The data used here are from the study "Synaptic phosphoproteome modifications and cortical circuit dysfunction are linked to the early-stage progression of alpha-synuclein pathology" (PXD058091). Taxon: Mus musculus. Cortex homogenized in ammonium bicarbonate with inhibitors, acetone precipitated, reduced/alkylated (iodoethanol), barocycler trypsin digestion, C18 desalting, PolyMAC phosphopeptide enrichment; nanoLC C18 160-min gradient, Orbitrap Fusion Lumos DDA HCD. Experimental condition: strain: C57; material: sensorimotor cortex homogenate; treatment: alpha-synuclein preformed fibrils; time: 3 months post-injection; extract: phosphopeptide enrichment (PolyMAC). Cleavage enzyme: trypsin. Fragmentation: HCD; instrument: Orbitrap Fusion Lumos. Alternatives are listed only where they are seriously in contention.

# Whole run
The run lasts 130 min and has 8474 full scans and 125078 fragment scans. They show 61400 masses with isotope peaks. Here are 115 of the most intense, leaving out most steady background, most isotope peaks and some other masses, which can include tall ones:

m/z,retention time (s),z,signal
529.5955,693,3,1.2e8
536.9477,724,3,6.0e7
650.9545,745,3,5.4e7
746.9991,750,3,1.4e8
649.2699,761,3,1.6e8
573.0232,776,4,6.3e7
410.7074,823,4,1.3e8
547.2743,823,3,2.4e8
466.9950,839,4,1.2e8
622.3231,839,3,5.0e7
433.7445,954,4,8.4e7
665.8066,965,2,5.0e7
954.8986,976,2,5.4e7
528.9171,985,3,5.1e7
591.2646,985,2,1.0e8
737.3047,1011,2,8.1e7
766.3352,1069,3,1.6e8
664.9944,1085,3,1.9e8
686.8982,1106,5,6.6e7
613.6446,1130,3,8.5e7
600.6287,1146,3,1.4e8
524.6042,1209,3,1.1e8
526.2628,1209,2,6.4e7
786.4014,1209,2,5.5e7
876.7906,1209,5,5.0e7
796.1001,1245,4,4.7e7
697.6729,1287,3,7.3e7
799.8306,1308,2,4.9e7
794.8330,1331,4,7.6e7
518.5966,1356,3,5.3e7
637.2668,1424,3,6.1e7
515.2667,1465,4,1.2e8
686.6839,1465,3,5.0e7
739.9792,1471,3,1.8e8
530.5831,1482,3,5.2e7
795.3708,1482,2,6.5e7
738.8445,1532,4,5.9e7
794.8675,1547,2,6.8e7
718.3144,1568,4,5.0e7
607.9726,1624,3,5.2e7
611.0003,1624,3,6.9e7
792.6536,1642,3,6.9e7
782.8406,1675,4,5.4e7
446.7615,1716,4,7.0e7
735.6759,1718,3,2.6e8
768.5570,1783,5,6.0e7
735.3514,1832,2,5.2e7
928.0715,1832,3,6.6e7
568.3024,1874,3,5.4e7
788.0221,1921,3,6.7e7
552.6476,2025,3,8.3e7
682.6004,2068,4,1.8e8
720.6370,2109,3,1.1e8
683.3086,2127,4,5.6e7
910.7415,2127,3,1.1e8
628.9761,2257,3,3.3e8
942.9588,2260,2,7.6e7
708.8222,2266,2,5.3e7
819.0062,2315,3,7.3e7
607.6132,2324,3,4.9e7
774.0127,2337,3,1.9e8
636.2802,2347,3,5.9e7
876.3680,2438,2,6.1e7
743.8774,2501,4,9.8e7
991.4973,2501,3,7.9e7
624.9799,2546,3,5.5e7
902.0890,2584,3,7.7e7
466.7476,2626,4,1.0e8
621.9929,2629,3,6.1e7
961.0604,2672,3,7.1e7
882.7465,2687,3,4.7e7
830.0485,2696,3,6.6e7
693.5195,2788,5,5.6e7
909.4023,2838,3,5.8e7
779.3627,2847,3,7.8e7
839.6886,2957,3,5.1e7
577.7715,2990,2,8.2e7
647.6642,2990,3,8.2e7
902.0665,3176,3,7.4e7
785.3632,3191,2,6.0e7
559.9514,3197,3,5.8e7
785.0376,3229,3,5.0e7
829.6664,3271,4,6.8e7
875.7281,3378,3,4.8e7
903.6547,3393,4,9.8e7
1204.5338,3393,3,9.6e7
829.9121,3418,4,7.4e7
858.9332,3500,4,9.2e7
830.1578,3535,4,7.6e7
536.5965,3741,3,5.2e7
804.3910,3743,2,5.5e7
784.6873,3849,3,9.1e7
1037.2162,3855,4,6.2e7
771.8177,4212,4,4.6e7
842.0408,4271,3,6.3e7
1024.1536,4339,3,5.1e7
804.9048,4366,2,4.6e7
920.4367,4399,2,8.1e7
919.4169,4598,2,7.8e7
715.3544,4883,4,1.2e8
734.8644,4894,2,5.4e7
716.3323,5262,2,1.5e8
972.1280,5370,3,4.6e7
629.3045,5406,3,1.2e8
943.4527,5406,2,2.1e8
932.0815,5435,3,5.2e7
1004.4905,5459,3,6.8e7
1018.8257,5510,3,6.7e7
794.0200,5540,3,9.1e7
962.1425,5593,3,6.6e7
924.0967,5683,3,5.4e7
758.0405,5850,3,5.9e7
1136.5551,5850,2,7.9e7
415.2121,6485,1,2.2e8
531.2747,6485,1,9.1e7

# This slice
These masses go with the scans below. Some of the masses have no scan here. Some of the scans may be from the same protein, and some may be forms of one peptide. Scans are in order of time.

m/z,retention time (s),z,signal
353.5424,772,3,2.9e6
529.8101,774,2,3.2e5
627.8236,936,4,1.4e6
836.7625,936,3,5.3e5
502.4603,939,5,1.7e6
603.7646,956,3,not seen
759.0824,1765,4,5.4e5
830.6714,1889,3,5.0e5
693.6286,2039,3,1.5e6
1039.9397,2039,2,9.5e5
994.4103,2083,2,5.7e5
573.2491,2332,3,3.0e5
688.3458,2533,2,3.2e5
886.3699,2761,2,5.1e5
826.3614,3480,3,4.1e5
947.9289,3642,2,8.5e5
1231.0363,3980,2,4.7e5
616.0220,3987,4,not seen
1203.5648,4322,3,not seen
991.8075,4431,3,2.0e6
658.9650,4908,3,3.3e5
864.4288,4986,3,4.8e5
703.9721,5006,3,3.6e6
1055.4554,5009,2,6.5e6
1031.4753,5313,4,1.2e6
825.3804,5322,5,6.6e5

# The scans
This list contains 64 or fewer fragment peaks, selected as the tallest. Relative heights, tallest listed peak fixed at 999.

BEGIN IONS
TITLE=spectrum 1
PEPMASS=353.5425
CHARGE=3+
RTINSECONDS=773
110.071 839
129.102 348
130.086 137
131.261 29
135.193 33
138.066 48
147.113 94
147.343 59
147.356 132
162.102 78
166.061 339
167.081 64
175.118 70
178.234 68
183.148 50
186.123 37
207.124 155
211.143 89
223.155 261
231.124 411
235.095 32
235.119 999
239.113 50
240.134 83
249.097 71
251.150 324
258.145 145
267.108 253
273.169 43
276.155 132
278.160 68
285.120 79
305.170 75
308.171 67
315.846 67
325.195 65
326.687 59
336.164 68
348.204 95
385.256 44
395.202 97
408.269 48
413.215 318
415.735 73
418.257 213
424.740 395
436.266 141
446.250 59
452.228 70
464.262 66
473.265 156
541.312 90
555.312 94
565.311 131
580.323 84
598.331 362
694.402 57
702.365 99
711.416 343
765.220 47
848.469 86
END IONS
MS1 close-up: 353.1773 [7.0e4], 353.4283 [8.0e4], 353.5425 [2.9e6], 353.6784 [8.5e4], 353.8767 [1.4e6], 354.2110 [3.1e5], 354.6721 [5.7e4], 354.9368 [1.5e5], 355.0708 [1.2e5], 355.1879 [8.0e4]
Interpretation: LPHLGKHEK
Confidence: 99%
Protein: Creatine kinase B-type (Ckb, Q04447)
Peaks accounted for: 110.071 imm. H, 129.102 y1-H2O, 130.086 y1-NH3, 147.113 y1, 183.148 a2, 186.123 internal GK, 207.124 internal PH-CO, 211.143 b2, 223.155 internal HL-CO, 235.119 internal PH, 239.113 internal HE-CO, 249.097 internal HE-H2O, 251.150 internal HL, 258.145 y2-H2O, 267.108 internal HE, 276.155 y2, 308.171 internal HLG, 315.846 y8(3+), 348.204 b3, 395.202 y3-H2O, 413.215 y3, 415.735 y7-H2O(2+), 424.740 y7(2+), 436.266 internal HLGK, 452.228 internal GKHE, 464.262 y8-H2O(2+), 473.265 y8(2+), 541.312 y4, 580.323 y5-H2O, 598.331 y5, 711.416 y6, 848.469 y7

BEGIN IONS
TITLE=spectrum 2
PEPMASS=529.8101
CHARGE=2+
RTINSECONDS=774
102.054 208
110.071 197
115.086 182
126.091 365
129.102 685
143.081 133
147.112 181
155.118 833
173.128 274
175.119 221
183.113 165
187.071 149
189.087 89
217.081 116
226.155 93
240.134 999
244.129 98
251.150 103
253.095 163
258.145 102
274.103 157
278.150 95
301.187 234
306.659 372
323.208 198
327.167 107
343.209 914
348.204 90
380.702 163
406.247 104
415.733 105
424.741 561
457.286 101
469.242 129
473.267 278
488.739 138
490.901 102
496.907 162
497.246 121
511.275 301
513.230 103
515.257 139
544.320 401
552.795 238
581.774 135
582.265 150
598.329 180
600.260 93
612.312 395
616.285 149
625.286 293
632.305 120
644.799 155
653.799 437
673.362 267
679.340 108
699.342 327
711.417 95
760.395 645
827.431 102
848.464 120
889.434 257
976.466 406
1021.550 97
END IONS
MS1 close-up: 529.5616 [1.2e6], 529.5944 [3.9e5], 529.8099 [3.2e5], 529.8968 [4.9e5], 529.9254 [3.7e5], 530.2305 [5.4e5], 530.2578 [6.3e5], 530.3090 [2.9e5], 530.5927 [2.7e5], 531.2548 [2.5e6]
The same neutral mass as scan 1, in a different charge state and at about the same time. Shared peaks include that scan's b3, y1, y5, y6, y7, y7(2+) and y8(2+).
Interpretation: LPHLGKHEK
Confidence: 90%
Protein: Creatine kinase B-type (Ckb, Q04447)
Peaks accounted for: 102.054 imm. E, 110.071 imm. H, 129.102 y1-H2O, 147.112 y1, 258.145 y2-H2O, 348.204 b3, 415.733 y7-H2O(2+), 424.741 y7(2+), 473.267 y8(2+), 598.329 y5, 711.417 y6, 848.464 y7

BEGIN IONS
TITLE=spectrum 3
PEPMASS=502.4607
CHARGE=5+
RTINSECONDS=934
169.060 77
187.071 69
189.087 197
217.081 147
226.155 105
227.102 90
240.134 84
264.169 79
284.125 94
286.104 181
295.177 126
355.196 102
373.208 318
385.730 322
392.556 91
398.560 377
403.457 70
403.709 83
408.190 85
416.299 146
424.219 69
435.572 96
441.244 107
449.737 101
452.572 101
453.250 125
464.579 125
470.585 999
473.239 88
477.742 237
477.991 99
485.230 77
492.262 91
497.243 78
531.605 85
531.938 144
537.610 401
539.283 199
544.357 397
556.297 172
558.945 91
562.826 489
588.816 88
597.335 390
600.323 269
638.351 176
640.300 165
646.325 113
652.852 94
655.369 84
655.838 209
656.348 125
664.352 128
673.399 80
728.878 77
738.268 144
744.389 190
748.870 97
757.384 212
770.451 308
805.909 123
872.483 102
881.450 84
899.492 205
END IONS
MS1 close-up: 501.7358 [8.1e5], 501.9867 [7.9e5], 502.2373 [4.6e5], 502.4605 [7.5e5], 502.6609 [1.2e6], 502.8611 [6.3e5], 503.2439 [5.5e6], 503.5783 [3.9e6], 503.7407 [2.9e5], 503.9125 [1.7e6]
Interpretation: QGKLEVEGGPGEQAQQKGEGKPEK
Confidence: 90%
Protein: Transcription elongation factor A protein-like 5 (Tceal5, Q8CCT4)
Peaks accounted for: 169.060 b2-NH3, 284.125 internal PGE, 355.196 y3-H2O, 373.208 y3, 449.737 b9(2+), 492.262 y9-NH3(2+), 537.610 y15(3+), 539.283 b5-NH3, 556.297 y10-NH3(2+), 600.323 y11(2+), 638.351 b6-NH3, 646.325 b13-H2O(2+), 655.838 y12-NH3(2+), 664.352 y12(2+), 728.878 y13(2+), 744.389 y7, 748.870 y14-NH3(2+), 757.384 y14(2+), 805.909 y15(2+), 872.483 y8

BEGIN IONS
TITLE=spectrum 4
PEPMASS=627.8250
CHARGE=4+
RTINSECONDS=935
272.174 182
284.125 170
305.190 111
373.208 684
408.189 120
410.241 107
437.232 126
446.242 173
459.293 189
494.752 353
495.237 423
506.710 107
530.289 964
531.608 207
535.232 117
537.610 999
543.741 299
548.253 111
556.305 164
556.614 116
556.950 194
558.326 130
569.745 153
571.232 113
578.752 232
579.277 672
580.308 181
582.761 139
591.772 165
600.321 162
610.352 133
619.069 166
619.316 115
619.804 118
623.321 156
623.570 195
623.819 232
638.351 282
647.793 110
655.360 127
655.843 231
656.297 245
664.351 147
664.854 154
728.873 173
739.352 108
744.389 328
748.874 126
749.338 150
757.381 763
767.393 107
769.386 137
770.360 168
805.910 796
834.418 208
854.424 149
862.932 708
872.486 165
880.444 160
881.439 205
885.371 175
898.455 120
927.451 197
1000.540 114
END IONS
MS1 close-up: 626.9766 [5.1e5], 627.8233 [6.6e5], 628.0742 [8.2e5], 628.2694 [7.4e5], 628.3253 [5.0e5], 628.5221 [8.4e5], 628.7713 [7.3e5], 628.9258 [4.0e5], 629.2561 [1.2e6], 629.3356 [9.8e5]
The same neutral mass as scan 3, in a different charge state and at about the same time. Recurring here: scan 3's y7, y8, y11(2+), y12(2+), y13(2+), y14(2+), y15(2+) and y15(3+).
Interpretation: QGKLEVEGGPGEQAQQKGEGKPEK
Confidence: 99%
Protein: Transcription elongation factor A protein-like 5 (Tceal5, Q8CCT4)
Peaks accounted for: 284.125 internal PGE, 373.208 y3, 410.241 b4-NH3, 537.610 y15(3+), 556.305 b5, 556.614 y16(3+), 556.950 y16(3+)+i, 558.326 y5, 600.321 y11(2+), 623.321 parent-H2O(4+), 623.570 parent-NH3(4+), 623.819 parent-NH3(4+)+i, 638.351 b6-NH3, 655.843 y12-NH3(2+), 664.351 y12(2+), 664.854 y12(2+)+i, 728.873 y13(2+), 744.389 y7, 748.874 y14-NH3(2+), 757.381 y14(2+), 767.393 b7-NH3, 805.910 y15(2+), 834.418 y16(2+), 854.424 y17-NH3(2+), 862.932 y17(2+), 872.486 y8, 880.444 b9-H2O, 881.439 b9-NH3, 898.455 b9, 927.451 y18(2+), 1000.540 y9

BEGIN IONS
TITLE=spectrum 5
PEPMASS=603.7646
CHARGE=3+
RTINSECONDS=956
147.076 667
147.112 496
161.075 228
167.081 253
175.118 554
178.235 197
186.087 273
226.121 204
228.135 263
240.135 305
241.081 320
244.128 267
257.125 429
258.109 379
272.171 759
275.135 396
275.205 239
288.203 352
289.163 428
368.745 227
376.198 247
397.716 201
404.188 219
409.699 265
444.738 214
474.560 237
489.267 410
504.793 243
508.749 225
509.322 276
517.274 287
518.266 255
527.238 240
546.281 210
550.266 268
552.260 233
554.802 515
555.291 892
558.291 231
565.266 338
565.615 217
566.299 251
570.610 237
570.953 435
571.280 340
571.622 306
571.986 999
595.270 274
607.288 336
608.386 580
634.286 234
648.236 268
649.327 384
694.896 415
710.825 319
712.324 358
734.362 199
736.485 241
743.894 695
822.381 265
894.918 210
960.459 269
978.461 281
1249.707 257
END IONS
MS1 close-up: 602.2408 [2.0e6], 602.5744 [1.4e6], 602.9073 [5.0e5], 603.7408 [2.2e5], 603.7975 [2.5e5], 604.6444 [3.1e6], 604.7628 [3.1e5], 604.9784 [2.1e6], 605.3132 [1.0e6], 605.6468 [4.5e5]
Interpretation: not identified

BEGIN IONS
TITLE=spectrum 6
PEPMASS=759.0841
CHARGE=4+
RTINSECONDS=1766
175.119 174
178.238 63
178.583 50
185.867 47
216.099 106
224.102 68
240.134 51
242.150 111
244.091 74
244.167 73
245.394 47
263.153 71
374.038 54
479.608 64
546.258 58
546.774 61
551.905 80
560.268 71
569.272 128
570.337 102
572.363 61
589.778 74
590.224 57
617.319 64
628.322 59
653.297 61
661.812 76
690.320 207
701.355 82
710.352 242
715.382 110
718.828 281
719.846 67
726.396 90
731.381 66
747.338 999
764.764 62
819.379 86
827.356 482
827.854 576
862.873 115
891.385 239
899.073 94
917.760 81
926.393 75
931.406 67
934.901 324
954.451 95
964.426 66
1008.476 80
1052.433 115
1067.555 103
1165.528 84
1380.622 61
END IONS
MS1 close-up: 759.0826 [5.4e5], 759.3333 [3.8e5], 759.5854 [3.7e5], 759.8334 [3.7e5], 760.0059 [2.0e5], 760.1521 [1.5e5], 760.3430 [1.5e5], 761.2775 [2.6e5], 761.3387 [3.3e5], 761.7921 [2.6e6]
Interpretation: LQDS(+79.97)RSLDGLSGAC(+57.02)GGGGSSSSGETGAGGGRR
Confidence: 50%
Lower-ranked matches: LQDSRS(+79.97)LDGLSGAC(+57.02)GGGGSSSSGETGAGGGRR - 40%
Protein: BLOC-1-related complex subunit 6 (Borcs6, Q9D6W8)
Peaks accounted for, assuming the first: 175.119 y1, 216.099 internal SGA, 242.150 b2, 244.091 internal QD, 546.258 y12(2+), 551.905 y19(3+), 589.778 y13(2+), 653.297 y15-NH3(2+), 661.812 y15(2+), 690.320 y16(2+), 718.828 y17(2+), 731.381 y8, 747.338 y18(2+), 827.356 y19(2+), 827.854 b16(2+), 862.873 y20(2+), 891.385 y21(2+), 926.393 y22-NH3(2+), 931.406 y30(3+), 934.901 y22(2+), 954.451 b9-H3PO4, 1052.433 b9, 1067.555 b10-H3PO4, 1165.528 b10, 1380.622 b13

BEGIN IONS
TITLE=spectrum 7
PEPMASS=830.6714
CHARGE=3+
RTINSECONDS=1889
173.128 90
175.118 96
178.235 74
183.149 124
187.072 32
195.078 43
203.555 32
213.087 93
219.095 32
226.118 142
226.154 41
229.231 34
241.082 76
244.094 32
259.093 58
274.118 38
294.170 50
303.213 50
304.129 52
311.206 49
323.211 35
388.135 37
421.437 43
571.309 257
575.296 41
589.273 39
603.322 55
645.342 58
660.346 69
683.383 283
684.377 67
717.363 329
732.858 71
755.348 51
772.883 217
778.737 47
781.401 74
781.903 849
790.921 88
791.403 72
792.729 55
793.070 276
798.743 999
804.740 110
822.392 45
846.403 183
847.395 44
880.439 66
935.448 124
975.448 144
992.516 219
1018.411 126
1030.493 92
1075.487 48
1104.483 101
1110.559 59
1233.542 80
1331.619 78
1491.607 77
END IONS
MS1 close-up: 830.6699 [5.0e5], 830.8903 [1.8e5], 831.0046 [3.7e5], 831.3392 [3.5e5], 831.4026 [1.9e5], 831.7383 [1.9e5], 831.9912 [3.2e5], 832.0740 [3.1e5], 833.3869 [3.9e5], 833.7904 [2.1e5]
Interpretation: AGPLGGS(+79.97)SYEEEEEEEGGGGGERK
Confidence: 45%
Lower-ranked matches: AGPLGGSS(+79.97)YEEEEEEEGGGGGERK - 30%; AGPLGGSSY(+79.97)EEEEEEEGGGGGERK - 15%
Protein: Nectin-1 (Nectin1, Q9JKF6)
Peaks accounted for, assuming the first: 226.118 b3, 303.213 y2, 603.322 y6, 660.346 y7, 717.363 y8, 846.403 y9, 975.448 y10, 1104.483 y11, 1233.542 y12, 1491.607 y14

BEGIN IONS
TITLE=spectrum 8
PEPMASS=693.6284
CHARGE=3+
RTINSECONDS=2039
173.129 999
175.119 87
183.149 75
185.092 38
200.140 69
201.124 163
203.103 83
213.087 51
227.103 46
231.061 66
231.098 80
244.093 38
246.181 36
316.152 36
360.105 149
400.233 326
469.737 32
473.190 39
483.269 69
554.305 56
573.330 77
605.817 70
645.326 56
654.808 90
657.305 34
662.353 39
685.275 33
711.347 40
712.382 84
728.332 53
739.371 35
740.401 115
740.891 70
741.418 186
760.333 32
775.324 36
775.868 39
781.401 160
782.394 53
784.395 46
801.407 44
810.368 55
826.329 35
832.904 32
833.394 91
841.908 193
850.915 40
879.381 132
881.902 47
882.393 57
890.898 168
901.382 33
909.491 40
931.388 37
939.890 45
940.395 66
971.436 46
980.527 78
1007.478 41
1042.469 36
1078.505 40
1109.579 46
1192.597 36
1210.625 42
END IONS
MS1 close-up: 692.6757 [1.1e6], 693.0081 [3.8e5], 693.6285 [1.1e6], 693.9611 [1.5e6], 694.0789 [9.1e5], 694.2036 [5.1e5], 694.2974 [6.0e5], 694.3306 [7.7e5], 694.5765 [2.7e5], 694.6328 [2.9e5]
Interpretation: SIDDEITEAKS(+79.97)GTAT(+79.97)PQR
Confidence: 90%
Lower-ranked matches: SIDDEITEAKSGT(+79.97)AT(+79.97)PQR - 5%
Protein: 5'-AMP-activated protein kinase catalytic subunit alpha-1 (Prkaa1, Q5EG47)
Peaks accounted for, assuming the first: 173.129 a2, 175.119 y1, 200.140 internal AK, 201.124 b2, 203.103 internal TE-CO, 213.087 internal TE-H2O, 231.061 internal DD, 231.098 internal TE, 316.152 b3, 360.105 internal DDE, 400.233 y3, 473.190 internal IDDE, 483.269 y4-H3PO4, 554.305 y5-H3PO4, 654.808 y12-H3PO4(2+), 711.347 y13-H3PO4(2+), 712.382 y7-H3PO4, 760.333 y13(2+), 775.868 y14-H3PO4(2+), 879.381 y8-H3PO4, 890.898 y16-H3PO4(2+), 939.890 y16(2+), 940.395 y16(2+)+i, 1007.478 y9-H3PO4, 1078.505 y10-H3PO4

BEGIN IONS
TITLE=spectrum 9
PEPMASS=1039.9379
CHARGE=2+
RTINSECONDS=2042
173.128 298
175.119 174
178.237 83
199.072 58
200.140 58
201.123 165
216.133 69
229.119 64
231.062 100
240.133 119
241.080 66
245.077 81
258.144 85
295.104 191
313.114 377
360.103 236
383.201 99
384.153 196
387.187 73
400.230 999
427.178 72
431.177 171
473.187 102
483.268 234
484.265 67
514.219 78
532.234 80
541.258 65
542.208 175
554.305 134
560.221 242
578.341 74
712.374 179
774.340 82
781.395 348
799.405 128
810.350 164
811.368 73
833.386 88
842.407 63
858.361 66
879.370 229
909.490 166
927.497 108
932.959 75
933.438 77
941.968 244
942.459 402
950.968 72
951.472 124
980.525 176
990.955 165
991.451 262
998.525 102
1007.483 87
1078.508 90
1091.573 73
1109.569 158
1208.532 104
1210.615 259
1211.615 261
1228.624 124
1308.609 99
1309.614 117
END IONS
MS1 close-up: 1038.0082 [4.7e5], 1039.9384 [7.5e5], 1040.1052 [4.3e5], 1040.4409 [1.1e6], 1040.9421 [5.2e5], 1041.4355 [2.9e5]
The same neutral mass as scan 8, in a different charge state and at about the same time. A modification may sit on another residue here, which would move the fragments between the two sites. The peaks in common include that scan's b2, y1 and y3.
Interpretation: SIDDEIT(+79.97)EAKSGTAT(+79.97)PQR
Confidence: 80%
Lower-ranked matches: SIDDEITEAKS(+79.97)GTAT(+79.97)PQR - 20%
Protein: 5'-AMP-activated protein kinase catalytic subunit alpha-1 (Prkaa1, Q5EG47)
Peaks accounted for, assuming the first: 173.128 a2, 175.119 y1, 200.140 internal AK, 201.123 b2, 216.133 internal KS, 229.119 internal ID, 231.062 internal DD, 245.077 internal DE, 295.104 internal IT(+79.97), 360.103 internal DDE, 383.201 y3-NH3, 400.230 y3, 431.177 b4, 473.187 internal IDDE, 483.268 y4-H3PO4, 542.208 b5-H2O, 554.305 y5-H3PO4, 560.221 b5, 712.374 y7-H3PO4, 799.405 y8-H3PO4, 810.350 y7, 879.370 y8-H2O, 927.497 y9-H3PO4, 990.955 parent-H3PO4(2+), 991.451 parent-H3PO4(2+)+i, 1078.508 y10-H2O, 1208.532 y11-NH3

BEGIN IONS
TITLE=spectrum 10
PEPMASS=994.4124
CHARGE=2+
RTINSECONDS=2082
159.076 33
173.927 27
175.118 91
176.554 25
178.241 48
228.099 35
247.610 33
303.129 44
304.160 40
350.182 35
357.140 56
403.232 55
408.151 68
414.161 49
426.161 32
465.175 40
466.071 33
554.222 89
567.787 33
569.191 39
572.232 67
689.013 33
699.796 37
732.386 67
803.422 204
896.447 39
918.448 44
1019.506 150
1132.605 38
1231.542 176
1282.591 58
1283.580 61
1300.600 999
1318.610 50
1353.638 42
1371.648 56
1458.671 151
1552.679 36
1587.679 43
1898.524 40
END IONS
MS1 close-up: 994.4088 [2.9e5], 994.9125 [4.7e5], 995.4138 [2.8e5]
Interpretation: GSGTESAPS(+79.97)DTDASLEVER
Confidence: 95%
Protein: Tectonin beta-propeller repeat-containing protein 1 (Tecpr1, Q80VP0)
Peaks accounted for: 159.076 internal GT, 175.118 y1, 303.129 b4, 304.160 y2, 403.232 y3, 414.161 b5-H2O, 572.232 b7-H2O, 699.796 y12(2+), 732.386 y6, 803.422 y7, 918.448 y8, 1019.506 y9, 1300.600 y12-H3PO4, 1371.648 y13-H3PO4, 1458.671 y14-H3PO4

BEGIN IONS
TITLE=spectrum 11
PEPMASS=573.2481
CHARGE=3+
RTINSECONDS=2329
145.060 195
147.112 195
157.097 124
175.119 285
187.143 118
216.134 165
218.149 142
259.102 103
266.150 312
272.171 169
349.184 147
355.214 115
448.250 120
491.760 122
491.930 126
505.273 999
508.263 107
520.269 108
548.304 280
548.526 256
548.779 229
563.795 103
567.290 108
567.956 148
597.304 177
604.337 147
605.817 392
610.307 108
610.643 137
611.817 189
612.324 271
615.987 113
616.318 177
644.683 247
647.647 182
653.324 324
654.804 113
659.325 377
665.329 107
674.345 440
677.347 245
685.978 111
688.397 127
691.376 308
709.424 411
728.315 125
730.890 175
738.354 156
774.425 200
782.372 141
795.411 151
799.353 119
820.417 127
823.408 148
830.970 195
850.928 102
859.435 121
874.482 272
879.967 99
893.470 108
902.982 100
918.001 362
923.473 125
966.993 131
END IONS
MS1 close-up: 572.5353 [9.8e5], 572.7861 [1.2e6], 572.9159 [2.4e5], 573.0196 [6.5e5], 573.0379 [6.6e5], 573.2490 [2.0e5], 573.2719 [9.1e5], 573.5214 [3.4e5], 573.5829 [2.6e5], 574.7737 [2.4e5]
Interpretation: T(+79.97)LSGEEEAESVGVSSR at M+1
Confidence: 60%
Lower-ranked matches: TLS(+79.97)GEEEAESVGVSSR at M+1 - 35%
Protein: BLOC-1-related complex subunit 6 (Borcs6, Q9D6W8)
Peaks accounted for, assuming the first: 175.119 y1, 349.184 y3, 448.250 y4, 505.273 y5, 604.337 y6, 674.345 y7-NH3, 691.376 y7, 728.315 b7-H3PO4, 799.353 b8-H3PO4, 820.417 y8

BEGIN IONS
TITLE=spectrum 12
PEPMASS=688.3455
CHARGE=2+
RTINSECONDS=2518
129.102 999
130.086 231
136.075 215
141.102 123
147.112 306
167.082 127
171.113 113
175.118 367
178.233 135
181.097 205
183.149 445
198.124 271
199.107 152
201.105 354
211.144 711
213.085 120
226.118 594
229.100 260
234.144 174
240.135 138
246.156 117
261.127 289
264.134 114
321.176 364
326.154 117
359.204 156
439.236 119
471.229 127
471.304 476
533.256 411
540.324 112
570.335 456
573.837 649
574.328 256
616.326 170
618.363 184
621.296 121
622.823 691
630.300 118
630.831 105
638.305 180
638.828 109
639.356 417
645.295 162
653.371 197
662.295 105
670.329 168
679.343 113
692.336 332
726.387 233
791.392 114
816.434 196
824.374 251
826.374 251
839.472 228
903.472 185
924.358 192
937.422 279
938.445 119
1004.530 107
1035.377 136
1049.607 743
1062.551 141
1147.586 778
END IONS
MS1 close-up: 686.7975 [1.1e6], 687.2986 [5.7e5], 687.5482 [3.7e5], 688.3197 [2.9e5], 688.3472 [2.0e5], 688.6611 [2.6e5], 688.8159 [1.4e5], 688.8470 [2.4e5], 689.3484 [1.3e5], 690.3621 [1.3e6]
Interpretation: MPPLIADS(+79.97)PKAR
Confidence: 99%
Protein: 5'-AMP-activated protein kinase catalytic subunit alpha-2 (Prkaa2, Q8BRK8)
Peaks accounted for: 175.118 y1, 201.105 a2, 229.100 b2, 246.156 y2, 326.154 b3, 439.236 b4, 471.304 y4, 540.324 y5-H3PO4, 573.837 y11-H3PO4(2+), 622.823 y11(2+), 638.305 y5, 639.356 parent-H3PO4(2+), 679.343 parent-H2O(2+), 726.387 y7-H3PO4, 824.374 y7, 839.472 y8-H3PO4, 1049.607 y10-H3PO4, 1147.586 y10

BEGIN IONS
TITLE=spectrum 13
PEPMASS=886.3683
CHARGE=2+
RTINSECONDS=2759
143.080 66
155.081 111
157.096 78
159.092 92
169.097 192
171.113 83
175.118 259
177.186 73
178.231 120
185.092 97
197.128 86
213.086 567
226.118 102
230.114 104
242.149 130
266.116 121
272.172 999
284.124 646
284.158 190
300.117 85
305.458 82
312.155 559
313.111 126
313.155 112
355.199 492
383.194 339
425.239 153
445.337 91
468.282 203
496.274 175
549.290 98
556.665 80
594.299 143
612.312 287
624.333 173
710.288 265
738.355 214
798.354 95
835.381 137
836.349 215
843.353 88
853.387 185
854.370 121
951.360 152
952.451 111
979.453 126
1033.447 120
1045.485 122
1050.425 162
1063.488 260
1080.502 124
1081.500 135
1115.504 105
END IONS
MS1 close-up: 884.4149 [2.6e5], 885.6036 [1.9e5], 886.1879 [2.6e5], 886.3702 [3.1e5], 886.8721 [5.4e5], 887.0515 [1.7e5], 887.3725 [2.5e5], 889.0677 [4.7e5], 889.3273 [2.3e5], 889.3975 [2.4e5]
Interpretation: APDVLQVDGS(+79.97)PSSS(+79.97)PR
Confidence: 90%
Lower-ranked matches: APDVLQVDGS(+79.97)PSS(+79.97)SPR - 5%
Protein: Cut-like homeobox 1 (Cux1, H3BLJ7)
Peaks accounted for, assuming the first: 169.097 b2, 175.118 y1, 266.116 b3-H2O, 272.172 y2, 284.124 b3, 312.155 internal PDV, 355.199 a4, 383.194 b4, 425.239 internal PDVL, 468.282 a5, 496.274 b5, 612.312 y6-H3PO4, 624.333 b6, 710.288 y6, 951.360 y9-H3PO4, 1050.425 y10-H3PO4

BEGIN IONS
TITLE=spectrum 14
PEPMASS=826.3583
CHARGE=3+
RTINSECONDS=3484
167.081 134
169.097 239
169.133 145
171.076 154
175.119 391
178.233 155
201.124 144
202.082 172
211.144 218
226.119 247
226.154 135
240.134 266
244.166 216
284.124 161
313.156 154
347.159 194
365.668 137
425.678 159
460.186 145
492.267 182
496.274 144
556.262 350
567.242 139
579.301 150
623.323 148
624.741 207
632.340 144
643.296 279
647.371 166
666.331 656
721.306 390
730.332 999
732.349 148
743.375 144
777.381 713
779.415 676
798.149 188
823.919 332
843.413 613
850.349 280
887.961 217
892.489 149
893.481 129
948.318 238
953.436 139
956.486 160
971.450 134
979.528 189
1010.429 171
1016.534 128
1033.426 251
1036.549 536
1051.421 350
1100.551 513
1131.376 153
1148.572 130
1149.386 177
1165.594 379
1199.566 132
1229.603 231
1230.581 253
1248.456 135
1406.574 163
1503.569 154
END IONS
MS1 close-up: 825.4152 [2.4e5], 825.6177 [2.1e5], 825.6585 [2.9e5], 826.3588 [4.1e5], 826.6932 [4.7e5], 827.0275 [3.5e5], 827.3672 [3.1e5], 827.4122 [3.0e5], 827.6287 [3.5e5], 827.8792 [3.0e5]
Interpretation: RSS(+79.97)AGS(+79.97)LESNVEGSIISSPHM(+15.99)R
Confidence: 45%
Lower-ranked matches: RS(+79.97)SAGS(+79.97)LESNVEGSIISSPHM(+15.99)R - 40%; RS(+79.97)S(+79.97)AGSLESNVEGSIISSPHM(+15.99)R - 15%
Protein: IQ motif and Sec7 domain 1 (Iqsec1, E9PUA3)
Peaks accounted for, assuming the first: 175.119 y1, 313.156 b3-H3PO4, 365.668 y6(2+), 425.678 b8-H3PO4(2+), 492.267 y4-CH4SO, 556.262 y4, 579.301 y5-CH4SO, 624.741 b11(2+), 643.296 y5, 666.331 y6-CH4SO, 721.306 b7-H3PO4, 730.332 y6, 779.415 y7-CH4SO, 843.413 y7, 850.349 b8-H3PO4, 948.318 b8, 956.486 y8, 979.528 y9-CH4SO, 1036.549 y10-CH4SO, 1051.421 b10-H3PO4, 1100.551 y10, 1131.376 b10-H2O, 1149.386 b10, 1165.594 y11-CH4SO, 1229.603 y11, 1248.456 b11, 1503.569 b14-H2O

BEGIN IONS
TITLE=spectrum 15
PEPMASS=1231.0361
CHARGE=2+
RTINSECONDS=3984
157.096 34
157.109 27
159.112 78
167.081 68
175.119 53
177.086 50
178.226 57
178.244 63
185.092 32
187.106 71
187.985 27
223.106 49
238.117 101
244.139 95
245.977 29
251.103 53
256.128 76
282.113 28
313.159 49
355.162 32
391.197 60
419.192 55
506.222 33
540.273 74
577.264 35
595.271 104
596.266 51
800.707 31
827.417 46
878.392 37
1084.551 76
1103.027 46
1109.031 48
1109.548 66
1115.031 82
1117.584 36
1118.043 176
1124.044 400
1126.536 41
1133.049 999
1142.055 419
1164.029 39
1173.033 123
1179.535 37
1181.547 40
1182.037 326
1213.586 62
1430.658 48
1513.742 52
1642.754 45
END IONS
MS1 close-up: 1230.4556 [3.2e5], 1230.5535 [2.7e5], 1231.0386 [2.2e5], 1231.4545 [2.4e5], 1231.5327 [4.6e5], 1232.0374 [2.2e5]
Interpretation: RSS(+79.97)AGS(+79.97)LESNVEGSIISSPHMR
Confidence: 65%
Lower-ranked matches: RS(+79.97)SAGS(+79.97)LESNVEGSIISSPHMR - 15%; RS(+79.97)S(+79.97)AGSLESNVEGSIISSPHMR - 5%
Protein: IQ motif and Sec7 domain 1 (Iqsec1, E9PUA3)
Peaks accounted for, assuming the first: 157.109 y1-H2O, 175.119 y1, 244.139 b2, 313.159 b3-H3PO4, 540.273 y4, 827.417 y7, 1084.551 y10, 1182.037 parent-H3PO4(2+), 1213.586 y11, 1513.742 y14, 1642.754 y15

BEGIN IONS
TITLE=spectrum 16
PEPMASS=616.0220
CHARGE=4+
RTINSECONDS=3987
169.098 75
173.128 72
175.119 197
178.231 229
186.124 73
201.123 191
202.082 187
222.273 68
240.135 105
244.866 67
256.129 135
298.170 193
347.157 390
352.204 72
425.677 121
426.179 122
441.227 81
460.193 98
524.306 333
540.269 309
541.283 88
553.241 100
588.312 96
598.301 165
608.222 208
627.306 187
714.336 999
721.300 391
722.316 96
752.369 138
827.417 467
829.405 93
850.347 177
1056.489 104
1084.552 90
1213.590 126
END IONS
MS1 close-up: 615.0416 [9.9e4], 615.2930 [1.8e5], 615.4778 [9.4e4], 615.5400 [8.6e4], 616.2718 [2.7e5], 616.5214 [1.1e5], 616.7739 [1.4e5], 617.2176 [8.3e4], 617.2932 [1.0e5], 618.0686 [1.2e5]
Interpretation: RS(+79.97)SAGS(+79.97)LESNVEGSIISSPHMR
Confidence: 40%
Lower-ranked matches: RSS(+79.97)AGS(+79.97)LESNVEGSIISSPHMR - 40%; RS(+79.97)S(+79.97)AGSLESNVEGSIISSPHMR - 15%
Protein: IQ motif and Sec7 domain 1 (Iqsec1, E9PUA3)
Peaks accounted for, assuming the first: 173.128 internal SI-CO, 175.119 y1, 201.123 internal SI, 202.082 internal SN, 425.677 b8-H3PO4(2+), 426.179 b8-H3PO4(2+)+i, 540.269 y4, 598.301 y11-H2O(2+), 608.222 b6-H3PO4, 627.306 y5, 714.336 y6, 721.300 b7-H3PO4, 827.417 y7, 850.347 b8-H3PO4, 1084.552 y10, 1213.590 y11

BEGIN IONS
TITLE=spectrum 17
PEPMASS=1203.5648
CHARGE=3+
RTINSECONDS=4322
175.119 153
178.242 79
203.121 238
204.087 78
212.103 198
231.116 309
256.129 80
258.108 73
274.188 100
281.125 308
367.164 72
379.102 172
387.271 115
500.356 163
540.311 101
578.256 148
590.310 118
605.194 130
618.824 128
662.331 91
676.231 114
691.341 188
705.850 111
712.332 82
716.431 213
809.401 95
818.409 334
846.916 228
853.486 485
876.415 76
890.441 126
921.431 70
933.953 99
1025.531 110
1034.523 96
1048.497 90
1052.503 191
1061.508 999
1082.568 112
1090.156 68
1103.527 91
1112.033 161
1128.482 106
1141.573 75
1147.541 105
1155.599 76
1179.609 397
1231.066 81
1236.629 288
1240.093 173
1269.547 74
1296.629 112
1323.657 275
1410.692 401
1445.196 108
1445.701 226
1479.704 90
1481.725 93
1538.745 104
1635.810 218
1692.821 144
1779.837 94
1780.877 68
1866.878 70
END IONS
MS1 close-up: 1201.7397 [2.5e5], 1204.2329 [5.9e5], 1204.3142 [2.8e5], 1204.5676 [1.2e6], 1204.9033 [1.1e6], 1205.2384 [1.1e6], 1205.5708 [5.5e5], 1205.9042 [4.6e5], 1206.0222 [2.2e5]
Interpretation: GDVFHVVDTLY(+79.97)PGSGPGHGHSSHGGLWLAARMGR at M+1
Confidence: 30%
Lower-ranked matches: GDVFHVVDT(+79.97)LYPGSGPGHGHSSHGGLWLAARMGR at M+1 - 25%; GDVFHVVDTLYPGS(+79.97)GPGHGHSSHGGLWLAARMGR at M+1 - 5%
Protein: Tight junction protein 3 (Tjp3, Q921G9), if the peptide is right
Peaks accounted for, assuming the first: 175.119 y1, 590.310 y5, 712.332 b12(2+), 809.401 y15-H2O(2+), 818.409 y15(2+), 846.916 y16(2+), 1141.573 y23(2+), 1481.725 y14-NH3, 1635.810 y15, 1692.821 y16

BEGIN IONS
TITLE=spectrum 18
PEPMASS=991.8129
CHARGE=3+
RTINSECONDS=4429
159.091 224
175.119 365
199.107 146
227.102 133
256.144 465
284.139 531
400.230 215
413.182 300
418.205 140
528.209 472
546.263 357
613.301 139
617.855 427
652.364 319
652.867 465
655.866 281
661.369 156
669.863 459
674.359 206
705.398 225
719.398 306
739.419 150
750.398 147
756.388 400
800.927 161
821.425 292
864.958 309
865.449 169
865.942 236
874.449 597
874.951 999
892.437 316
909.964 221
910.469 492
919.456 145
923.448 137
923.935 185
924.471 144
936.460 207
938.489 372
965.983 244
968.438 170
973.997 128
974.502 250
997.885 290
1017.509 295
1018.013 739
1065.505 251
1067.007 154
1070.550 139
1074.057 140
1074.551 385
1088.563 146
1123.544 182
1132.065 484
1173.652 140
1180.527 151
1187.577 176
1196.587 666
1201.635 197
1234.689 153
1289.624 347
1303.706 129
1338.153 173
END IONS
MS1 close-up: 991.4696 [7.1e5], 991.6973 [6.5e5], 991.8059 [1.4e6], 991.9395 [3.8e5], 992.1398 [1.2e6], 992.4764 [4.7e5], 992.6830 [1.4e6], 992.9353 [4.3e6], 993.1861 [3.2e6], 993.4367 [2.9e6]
Interpretation: GFGIAVS(+79.97)GGHDRASGSVVVSDVVPGGPAEGR
Confidence: 25%
Lower-ranked matches: GFGIAVSGGHDRASGSVVVS(+79.97)DVVPGGPAEGR - 5%; SAAVAC(+57.02)VDYFAADVLMAIS(+79.97)SGAVVHRGR - 5%
Protein: Tight junction protein 3 (Tjp3, Q921G9), if the peptide is right
Peaks accounted for, assuming the first: 175.119 y1, 669.863 y14(2+), 719.398 y15(2+), 821.425 y9-H2O, 865.449 b10-H3PO4, 938.489 y10, 1074.551 y22(2+), 1123.544 y12-NH3

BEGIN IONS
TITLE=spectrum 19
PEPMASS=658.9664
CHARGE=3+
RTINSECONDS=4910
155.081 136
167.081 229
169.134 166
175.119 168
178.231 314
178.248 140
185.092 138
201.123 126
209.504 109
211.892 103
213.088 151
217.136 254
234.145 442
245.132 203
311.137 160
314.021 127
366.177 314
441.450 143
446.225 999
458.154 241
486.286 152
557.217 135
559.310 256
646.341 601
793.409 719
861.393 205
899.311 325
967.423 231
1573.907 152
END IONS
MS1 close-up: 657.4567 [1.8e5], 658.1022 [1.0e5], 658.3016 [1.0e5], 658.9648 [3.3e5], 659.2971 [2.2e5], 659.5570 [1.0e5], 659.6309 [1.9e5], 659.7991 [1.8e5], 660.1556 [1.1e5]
Interpretation: IMVGS(+79.97)TDDPSVFSLPDSK
Confidence: 40%
Lower-ranked matches: IMVGSTDDPS(+79.97)VFSLPDSK - 25%; IMVGST(+79.97)DDPSVFSLPDSK - 20%
Protein: 5'-AMP-activated protein kinase subunit beta-2 (Prkab2, Q6PAM0)
Peaks accounted for, assuming the first: 167.081 internal PS-H2O, 185.092 internal PS, 201.123 internal SL, 213.088 internal DP, 217.136 a2, 234.145 y2, 245.132 b2, 446.225 y4, 559.310 y5, 646.341 y6, 793.409 y7

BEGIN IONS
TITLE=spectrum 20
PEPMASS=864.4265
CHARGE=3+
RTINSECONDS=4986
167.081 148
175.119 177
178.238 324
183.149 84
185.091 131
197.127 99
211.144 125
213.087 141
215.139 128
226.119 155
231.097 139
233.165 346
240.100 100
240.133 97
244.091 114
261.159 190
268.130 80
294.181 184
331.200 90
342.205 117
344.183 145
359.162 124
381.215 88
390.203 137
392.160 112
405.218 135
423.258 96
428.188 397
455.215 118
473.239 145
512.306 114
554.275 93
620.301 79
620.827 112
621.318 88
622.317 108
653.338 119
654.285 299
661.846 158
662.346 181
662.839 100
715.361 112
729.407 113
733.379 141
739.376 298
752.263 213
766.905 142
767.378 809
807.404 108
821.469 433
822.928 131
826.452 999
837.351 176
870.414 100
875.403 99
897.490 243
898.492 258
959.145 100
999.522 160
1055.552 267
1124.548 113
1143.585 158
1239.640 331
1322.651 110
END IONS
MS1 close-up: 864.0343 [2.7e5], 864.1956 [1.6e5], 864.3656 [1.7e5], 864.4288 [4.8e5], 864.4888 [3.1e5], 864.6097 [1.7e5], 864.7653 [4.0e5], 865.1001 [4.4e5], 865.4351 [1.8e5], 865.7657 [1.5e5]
Interpretation: FLETELVEPLT(+79.97)PSGTAPNQAQLR
Confidence: 90%
Protein: Receptor tyrosine-protein kinase erbB-4 (Erbb4, Q61527)
Peaks accounted for: 175.119 y1, 233.165 a2, 261.159 b2, 342.205 internal ELV, 344.183 internal LET, 390.203 b3, 392.160 internal PLT(+79.97), 405.218 y7-NH3(2+), 473.239 b4-H2O, 620.301 b5, 661.846 y13-H3PO4(2+), 662.346 y13-H3PO4(2+)+i, 715.361 b6-H2O, 729.407 y6, 733.379 b6, 766.905 y15-H3PO4(2+), 767.378 y14(2+), 826.452 y7, 897.490 y8, 898.492 y8+i, 1055.552 y10, 1239.640 y12

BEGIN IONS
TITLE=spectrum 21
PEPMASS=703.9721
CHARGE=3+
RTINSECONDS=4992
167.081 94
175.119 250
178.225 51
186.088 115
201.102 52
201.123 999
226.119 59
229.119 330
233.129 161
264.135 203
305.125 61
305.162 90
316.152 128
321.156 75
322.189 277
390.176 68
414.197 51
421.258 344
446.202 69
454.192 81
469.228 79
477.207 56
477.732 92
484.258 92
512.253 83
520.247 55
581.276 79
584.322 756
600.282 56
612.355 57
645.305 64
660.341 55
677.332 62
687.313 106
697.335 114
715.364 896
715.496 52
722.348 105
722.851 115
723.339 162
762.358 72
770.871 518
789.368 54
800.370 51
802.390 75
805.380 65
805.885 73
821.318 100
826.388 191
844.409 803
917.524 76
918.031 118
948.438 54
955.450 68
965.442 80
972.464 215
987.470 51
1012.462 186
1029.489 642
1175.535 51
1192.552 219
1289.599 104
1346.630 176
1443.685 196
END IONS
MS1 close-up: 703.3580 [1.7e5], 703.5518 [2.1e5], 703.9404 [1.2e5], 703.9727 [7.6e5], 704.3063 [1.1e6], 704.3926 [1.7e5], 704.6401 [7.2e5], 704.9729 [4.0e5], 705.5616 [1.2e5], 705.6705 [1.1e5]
Interpretation: DLSSS(+79.97)PPGPYGQEMYVFR
Confidence: 90%
Lower-ranked matches: DLSS(+79.97)SPPGPYGQEMYVFR - 5%
Protein: 5'-AMP-activated protein kinase subunit beta-2 (Prkab2, Q6PAM0)
Peaks accounted for, assuming the first: 175.119 y1, 186.088 internal GQ, 201.123 a2, 229.119 b2, 305.162 y2-NH3, 316.152 b3, 322.189 y2, 414.197 y6-NH3(2+), 421.258 y3, 477.732 y7-H2O(2+), 512.253 internal PPGPY, 584.322 y4, 600.282 internal PGPYGQ, 645.305 y10(2+), 715.364 y5, 722.348 y12(2+), 722.851 y12(2+)+i, 723.339 b8-H3PO4, 762.358 y13-NH3(2+), 770.871 y13(2+), 805.380 y14-H3PO4(2+), 805.885 y14-H3PO4(2+)+i, 821.318 b8, 826.388 y6-H2O, 844.409 y6, 955.450 y7-NH3, 972.464 y7, 1012.462 y8-NH3, 1029.489 y8, 1175.535 y9-NH3, 1192.552 y9, 1289.599 y10, 1346.630 y11, 1443.685 y12

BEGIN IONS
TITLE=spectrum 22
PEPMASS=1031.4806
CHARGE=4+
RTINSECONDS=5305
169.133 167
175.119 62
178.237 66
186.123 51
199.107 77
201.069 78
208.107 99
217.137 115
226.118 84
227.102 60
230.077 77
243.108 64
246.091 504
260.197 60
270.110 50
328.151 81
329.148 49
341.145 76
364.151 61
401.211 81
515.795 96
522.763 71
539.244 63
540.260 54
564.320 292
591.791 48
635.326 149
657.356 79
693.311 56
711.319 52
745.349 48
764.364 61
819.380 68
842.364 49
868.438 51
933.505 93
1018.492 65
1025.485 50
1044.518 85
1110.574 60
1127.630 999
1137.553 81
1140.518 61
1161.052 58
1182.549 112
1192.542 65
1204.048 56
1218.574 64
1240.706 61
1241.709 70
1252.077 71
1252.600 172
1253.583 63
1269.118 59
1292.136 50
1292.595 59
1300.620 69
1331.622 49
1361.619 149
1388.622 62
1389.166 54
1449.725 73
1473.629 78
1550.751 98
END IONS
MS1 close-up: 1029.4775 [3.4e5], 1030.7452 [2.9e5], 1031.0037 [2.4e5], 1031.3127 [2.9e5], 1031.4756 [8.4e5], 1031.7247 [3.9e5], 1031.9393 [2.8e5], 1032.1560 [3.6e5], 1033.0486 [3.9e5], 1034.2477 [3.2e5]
Interpretation: IMNQASEFYLASS(+79.97)PPSGSFMDDSAMHIPPGLKPHPER at M+1
Confidence: 35%
Lower-ranked matches: IMNQASEFY(+79.97)LASSPPSGSFMDDSAMHIPPGLKPHPER at M+1 - 10%; IMNQASEFYLAS(+79.97)SPPSGSFMDDSAMHIPPGLKPHPER at M+1 - 5%; IMNQAS(+79.97)EFYLASSPPSGSFMDDSAMHIPPGLKPHPER at M+1 - 5%
Protein: 5'-AMP-activated protein kinase catalytic subunit alpha-2 (Prkaa2, Q8BRK8), if the peptide is right
Peaks accounted for, assuming the first: 175.119 y1, 217.137 a2, 329.148 internal PSGS, 364.151 internal SEF, 401.211 y3, 515.795 y9(2+), 540.260 b5-H2O, 564.320 y10(2+), 635.326 y5, 1127.630 y10, 1240.706 y11, 1241.709 y11+i, 1300.620 y24(2+)

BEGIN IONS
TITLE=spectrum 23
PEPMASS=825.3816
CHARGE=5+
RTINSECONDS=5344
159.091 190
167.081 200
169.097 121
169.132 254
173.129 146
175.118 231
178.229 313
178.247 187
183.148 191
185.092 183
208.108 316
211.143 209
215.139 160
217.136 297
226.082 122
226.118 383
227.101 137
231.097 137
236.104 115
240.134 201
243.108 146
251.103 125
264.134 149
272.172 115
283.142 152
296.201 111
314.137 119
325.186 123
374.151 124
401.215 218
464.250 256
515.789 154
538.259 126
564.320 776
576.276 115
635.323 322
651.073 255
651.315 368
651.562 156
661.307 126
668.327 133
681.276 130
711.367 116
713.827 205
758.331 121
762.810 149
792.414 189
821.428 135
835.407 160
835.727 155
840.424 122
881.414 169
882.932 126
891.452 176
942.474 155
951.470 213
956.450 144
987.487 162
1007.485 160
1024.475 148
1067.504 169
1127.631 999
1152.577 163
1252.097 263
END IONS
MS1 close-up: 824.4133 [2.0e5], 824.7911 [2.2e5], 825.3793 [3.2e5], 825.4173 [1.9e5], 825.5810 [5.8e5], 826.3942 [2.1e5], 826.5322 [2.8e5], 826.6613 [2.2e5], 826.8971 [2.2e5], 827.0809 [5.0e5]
Interpretation: IMNQASEFYLASS(+79.97)PPSGSFMDDSAMHIPPGLKPHPER at M+1
Confidence: 25%
Lower-ranked matches: IMNQAS(+79.97)EFYLASSPPSGSFMDDSAMHIPPGLKPHPER at M+1 - 10%; IMNQASEFY(+79.97)LASSPPSGSFMDDSAMHIPPGLKPHPER at M+1 - 10%; IMNQASEFYLAS(+79.97)SPPSGSFMDDSAMHIPPGLKPHPER at M+1 - 10%
Protein: 5'-AMP-activated protein kinase catalytic subunit alpha-2 (Prkaa2, Q8BRK8), if the peptide is right
Peaks accounted for, assuming the first: 175.118 y1, 217.136 a2, 374.151 internal MNQ, 401.215 y3, 515.789 y9(2+), 564.320 y10(2+), 635.323 y5, 882.932 y16-NH3(2+), 891.452 y16(2+), 1127.631 y10, 1252.097 y23(2+)

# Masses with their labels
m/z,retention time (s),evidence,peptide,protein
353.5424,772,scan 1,LPHLGKHEK,Ckb
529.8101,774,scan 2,LPHLGKHEK,Ckb
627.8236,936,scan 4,QGKLEVEGGPGEQAQQKGEGKPEK,Tceal5
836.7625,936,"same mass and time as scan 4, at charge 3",QGKLEVEGGPGEQAQQKGEGKPEK,Tceal5
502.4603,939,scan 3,QGKLEVEGGPGEQAQQKGEGKPEK,Tceal5
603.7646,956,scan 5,unknown,-
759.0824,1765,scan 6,LQDS(+79.97)RSLDGLSGAC(+57.02)GGGGSSSSGETGAGGGRR (site uncertain),Borcs6
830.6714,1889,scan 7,AGPLGGS(+79.97)SYEEEEEEEGGGGGERK (site uncertain),Nectin1
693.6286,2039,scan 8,SIDDEITEAKS(+79.97)GTAT(+79.97)PQR (site uncertain),Prkaa1
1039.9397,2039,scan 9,SIDDEIT(+79.97)EAKSGTAT(+79.97)PQR (site uncertain),Prkaa1
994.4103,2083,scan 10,GSGTESAPS(+79.97)DTDASLEVER,Tecpr1
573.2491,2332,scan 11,T(+79.97)LSGEEEAESVGVSSR at M+1 (site uncertain),Borcs6
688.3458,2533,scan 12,MPPLIADS(+79.97)PKAR,Prkaa2
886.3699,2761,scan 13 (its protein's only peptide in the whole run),APDVLQVDGS(+79.97)PSSS(+79.97)PR (site uncertain),Cux1 (rests on one peptide)
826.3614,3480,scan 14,RSS(+79.97)AGS(+79.97)LESNVEGSIISSPHM(+15.99)R (site uncertain),Iqsec1
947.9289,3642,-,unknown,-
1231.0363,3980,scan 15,RSS(+79.97)AGS(+79.97)LESNVEGSIISSPHMR (site uncertain),Iqsec1
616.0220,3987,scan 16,RS(+79.97)SAGS(+79.97)LESNVEGSIISSPHMR (site uncertain),Iqsec1
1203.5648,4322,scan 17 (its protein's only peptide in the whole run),GDVFHVVDTLY(+79.97)PGSGPGHGHSSHGGLWLAARMGR at M+1 (only a guess),"Tjp3, if the peptide is right (rests on one peptide)"
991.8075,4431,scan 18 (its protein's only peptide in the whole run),GFGIAVS(+79.97)GGHDRASGSVVVSDVVPGGPAEGR (only a guess),"Tjp3, if the peptide is right (rests on one peptide)"
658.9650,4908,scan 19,IMVGS(+79.97)TDDPSVFSLPDSK (site uncertain),Prkab2
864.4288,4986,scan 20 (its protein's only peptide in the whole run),FLETELVEPLT(+79.97)PSGTAPNQAQLR,Erbb4 (rests on one peptide)
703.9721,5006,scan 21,DLSSS(+79.97)PPGPYGQEMYVFR (site uncertain),Prkab2
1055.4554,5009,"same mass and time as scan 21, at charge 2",DLSSS(+79.97)PPGPYGQEMYVFR (site uncertain),Prkab2
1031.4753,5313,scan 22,IMNQASEFYLASS(+79.97)PPSGSFMDDSAMHIPPGLKPHPER at M+1 (only a guess),"Prkaa2, if the peptide is right"
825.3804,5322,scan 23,IMNQASEFYLASS(+79.97)PPSGSFMDDSAMHIPPGLKPHPER at M+1 (only a guess),"Prkaa2, if the peptide is right"

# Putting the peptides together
- Scans 6 and 11: 2 peptides of BLOC-1-related complex subunit 6 (Borcs6, Q9D6W8). These scans cover residues 41-56 and 168-199 of its 360 residues.
- Scans 19 and 21: 2 peptides of 5'-AMP-activated protein kinase subunit beta-2 (Prkab2, Q6PAM0). These scans cover residues 34-51 and 179-196 of its 271 residues.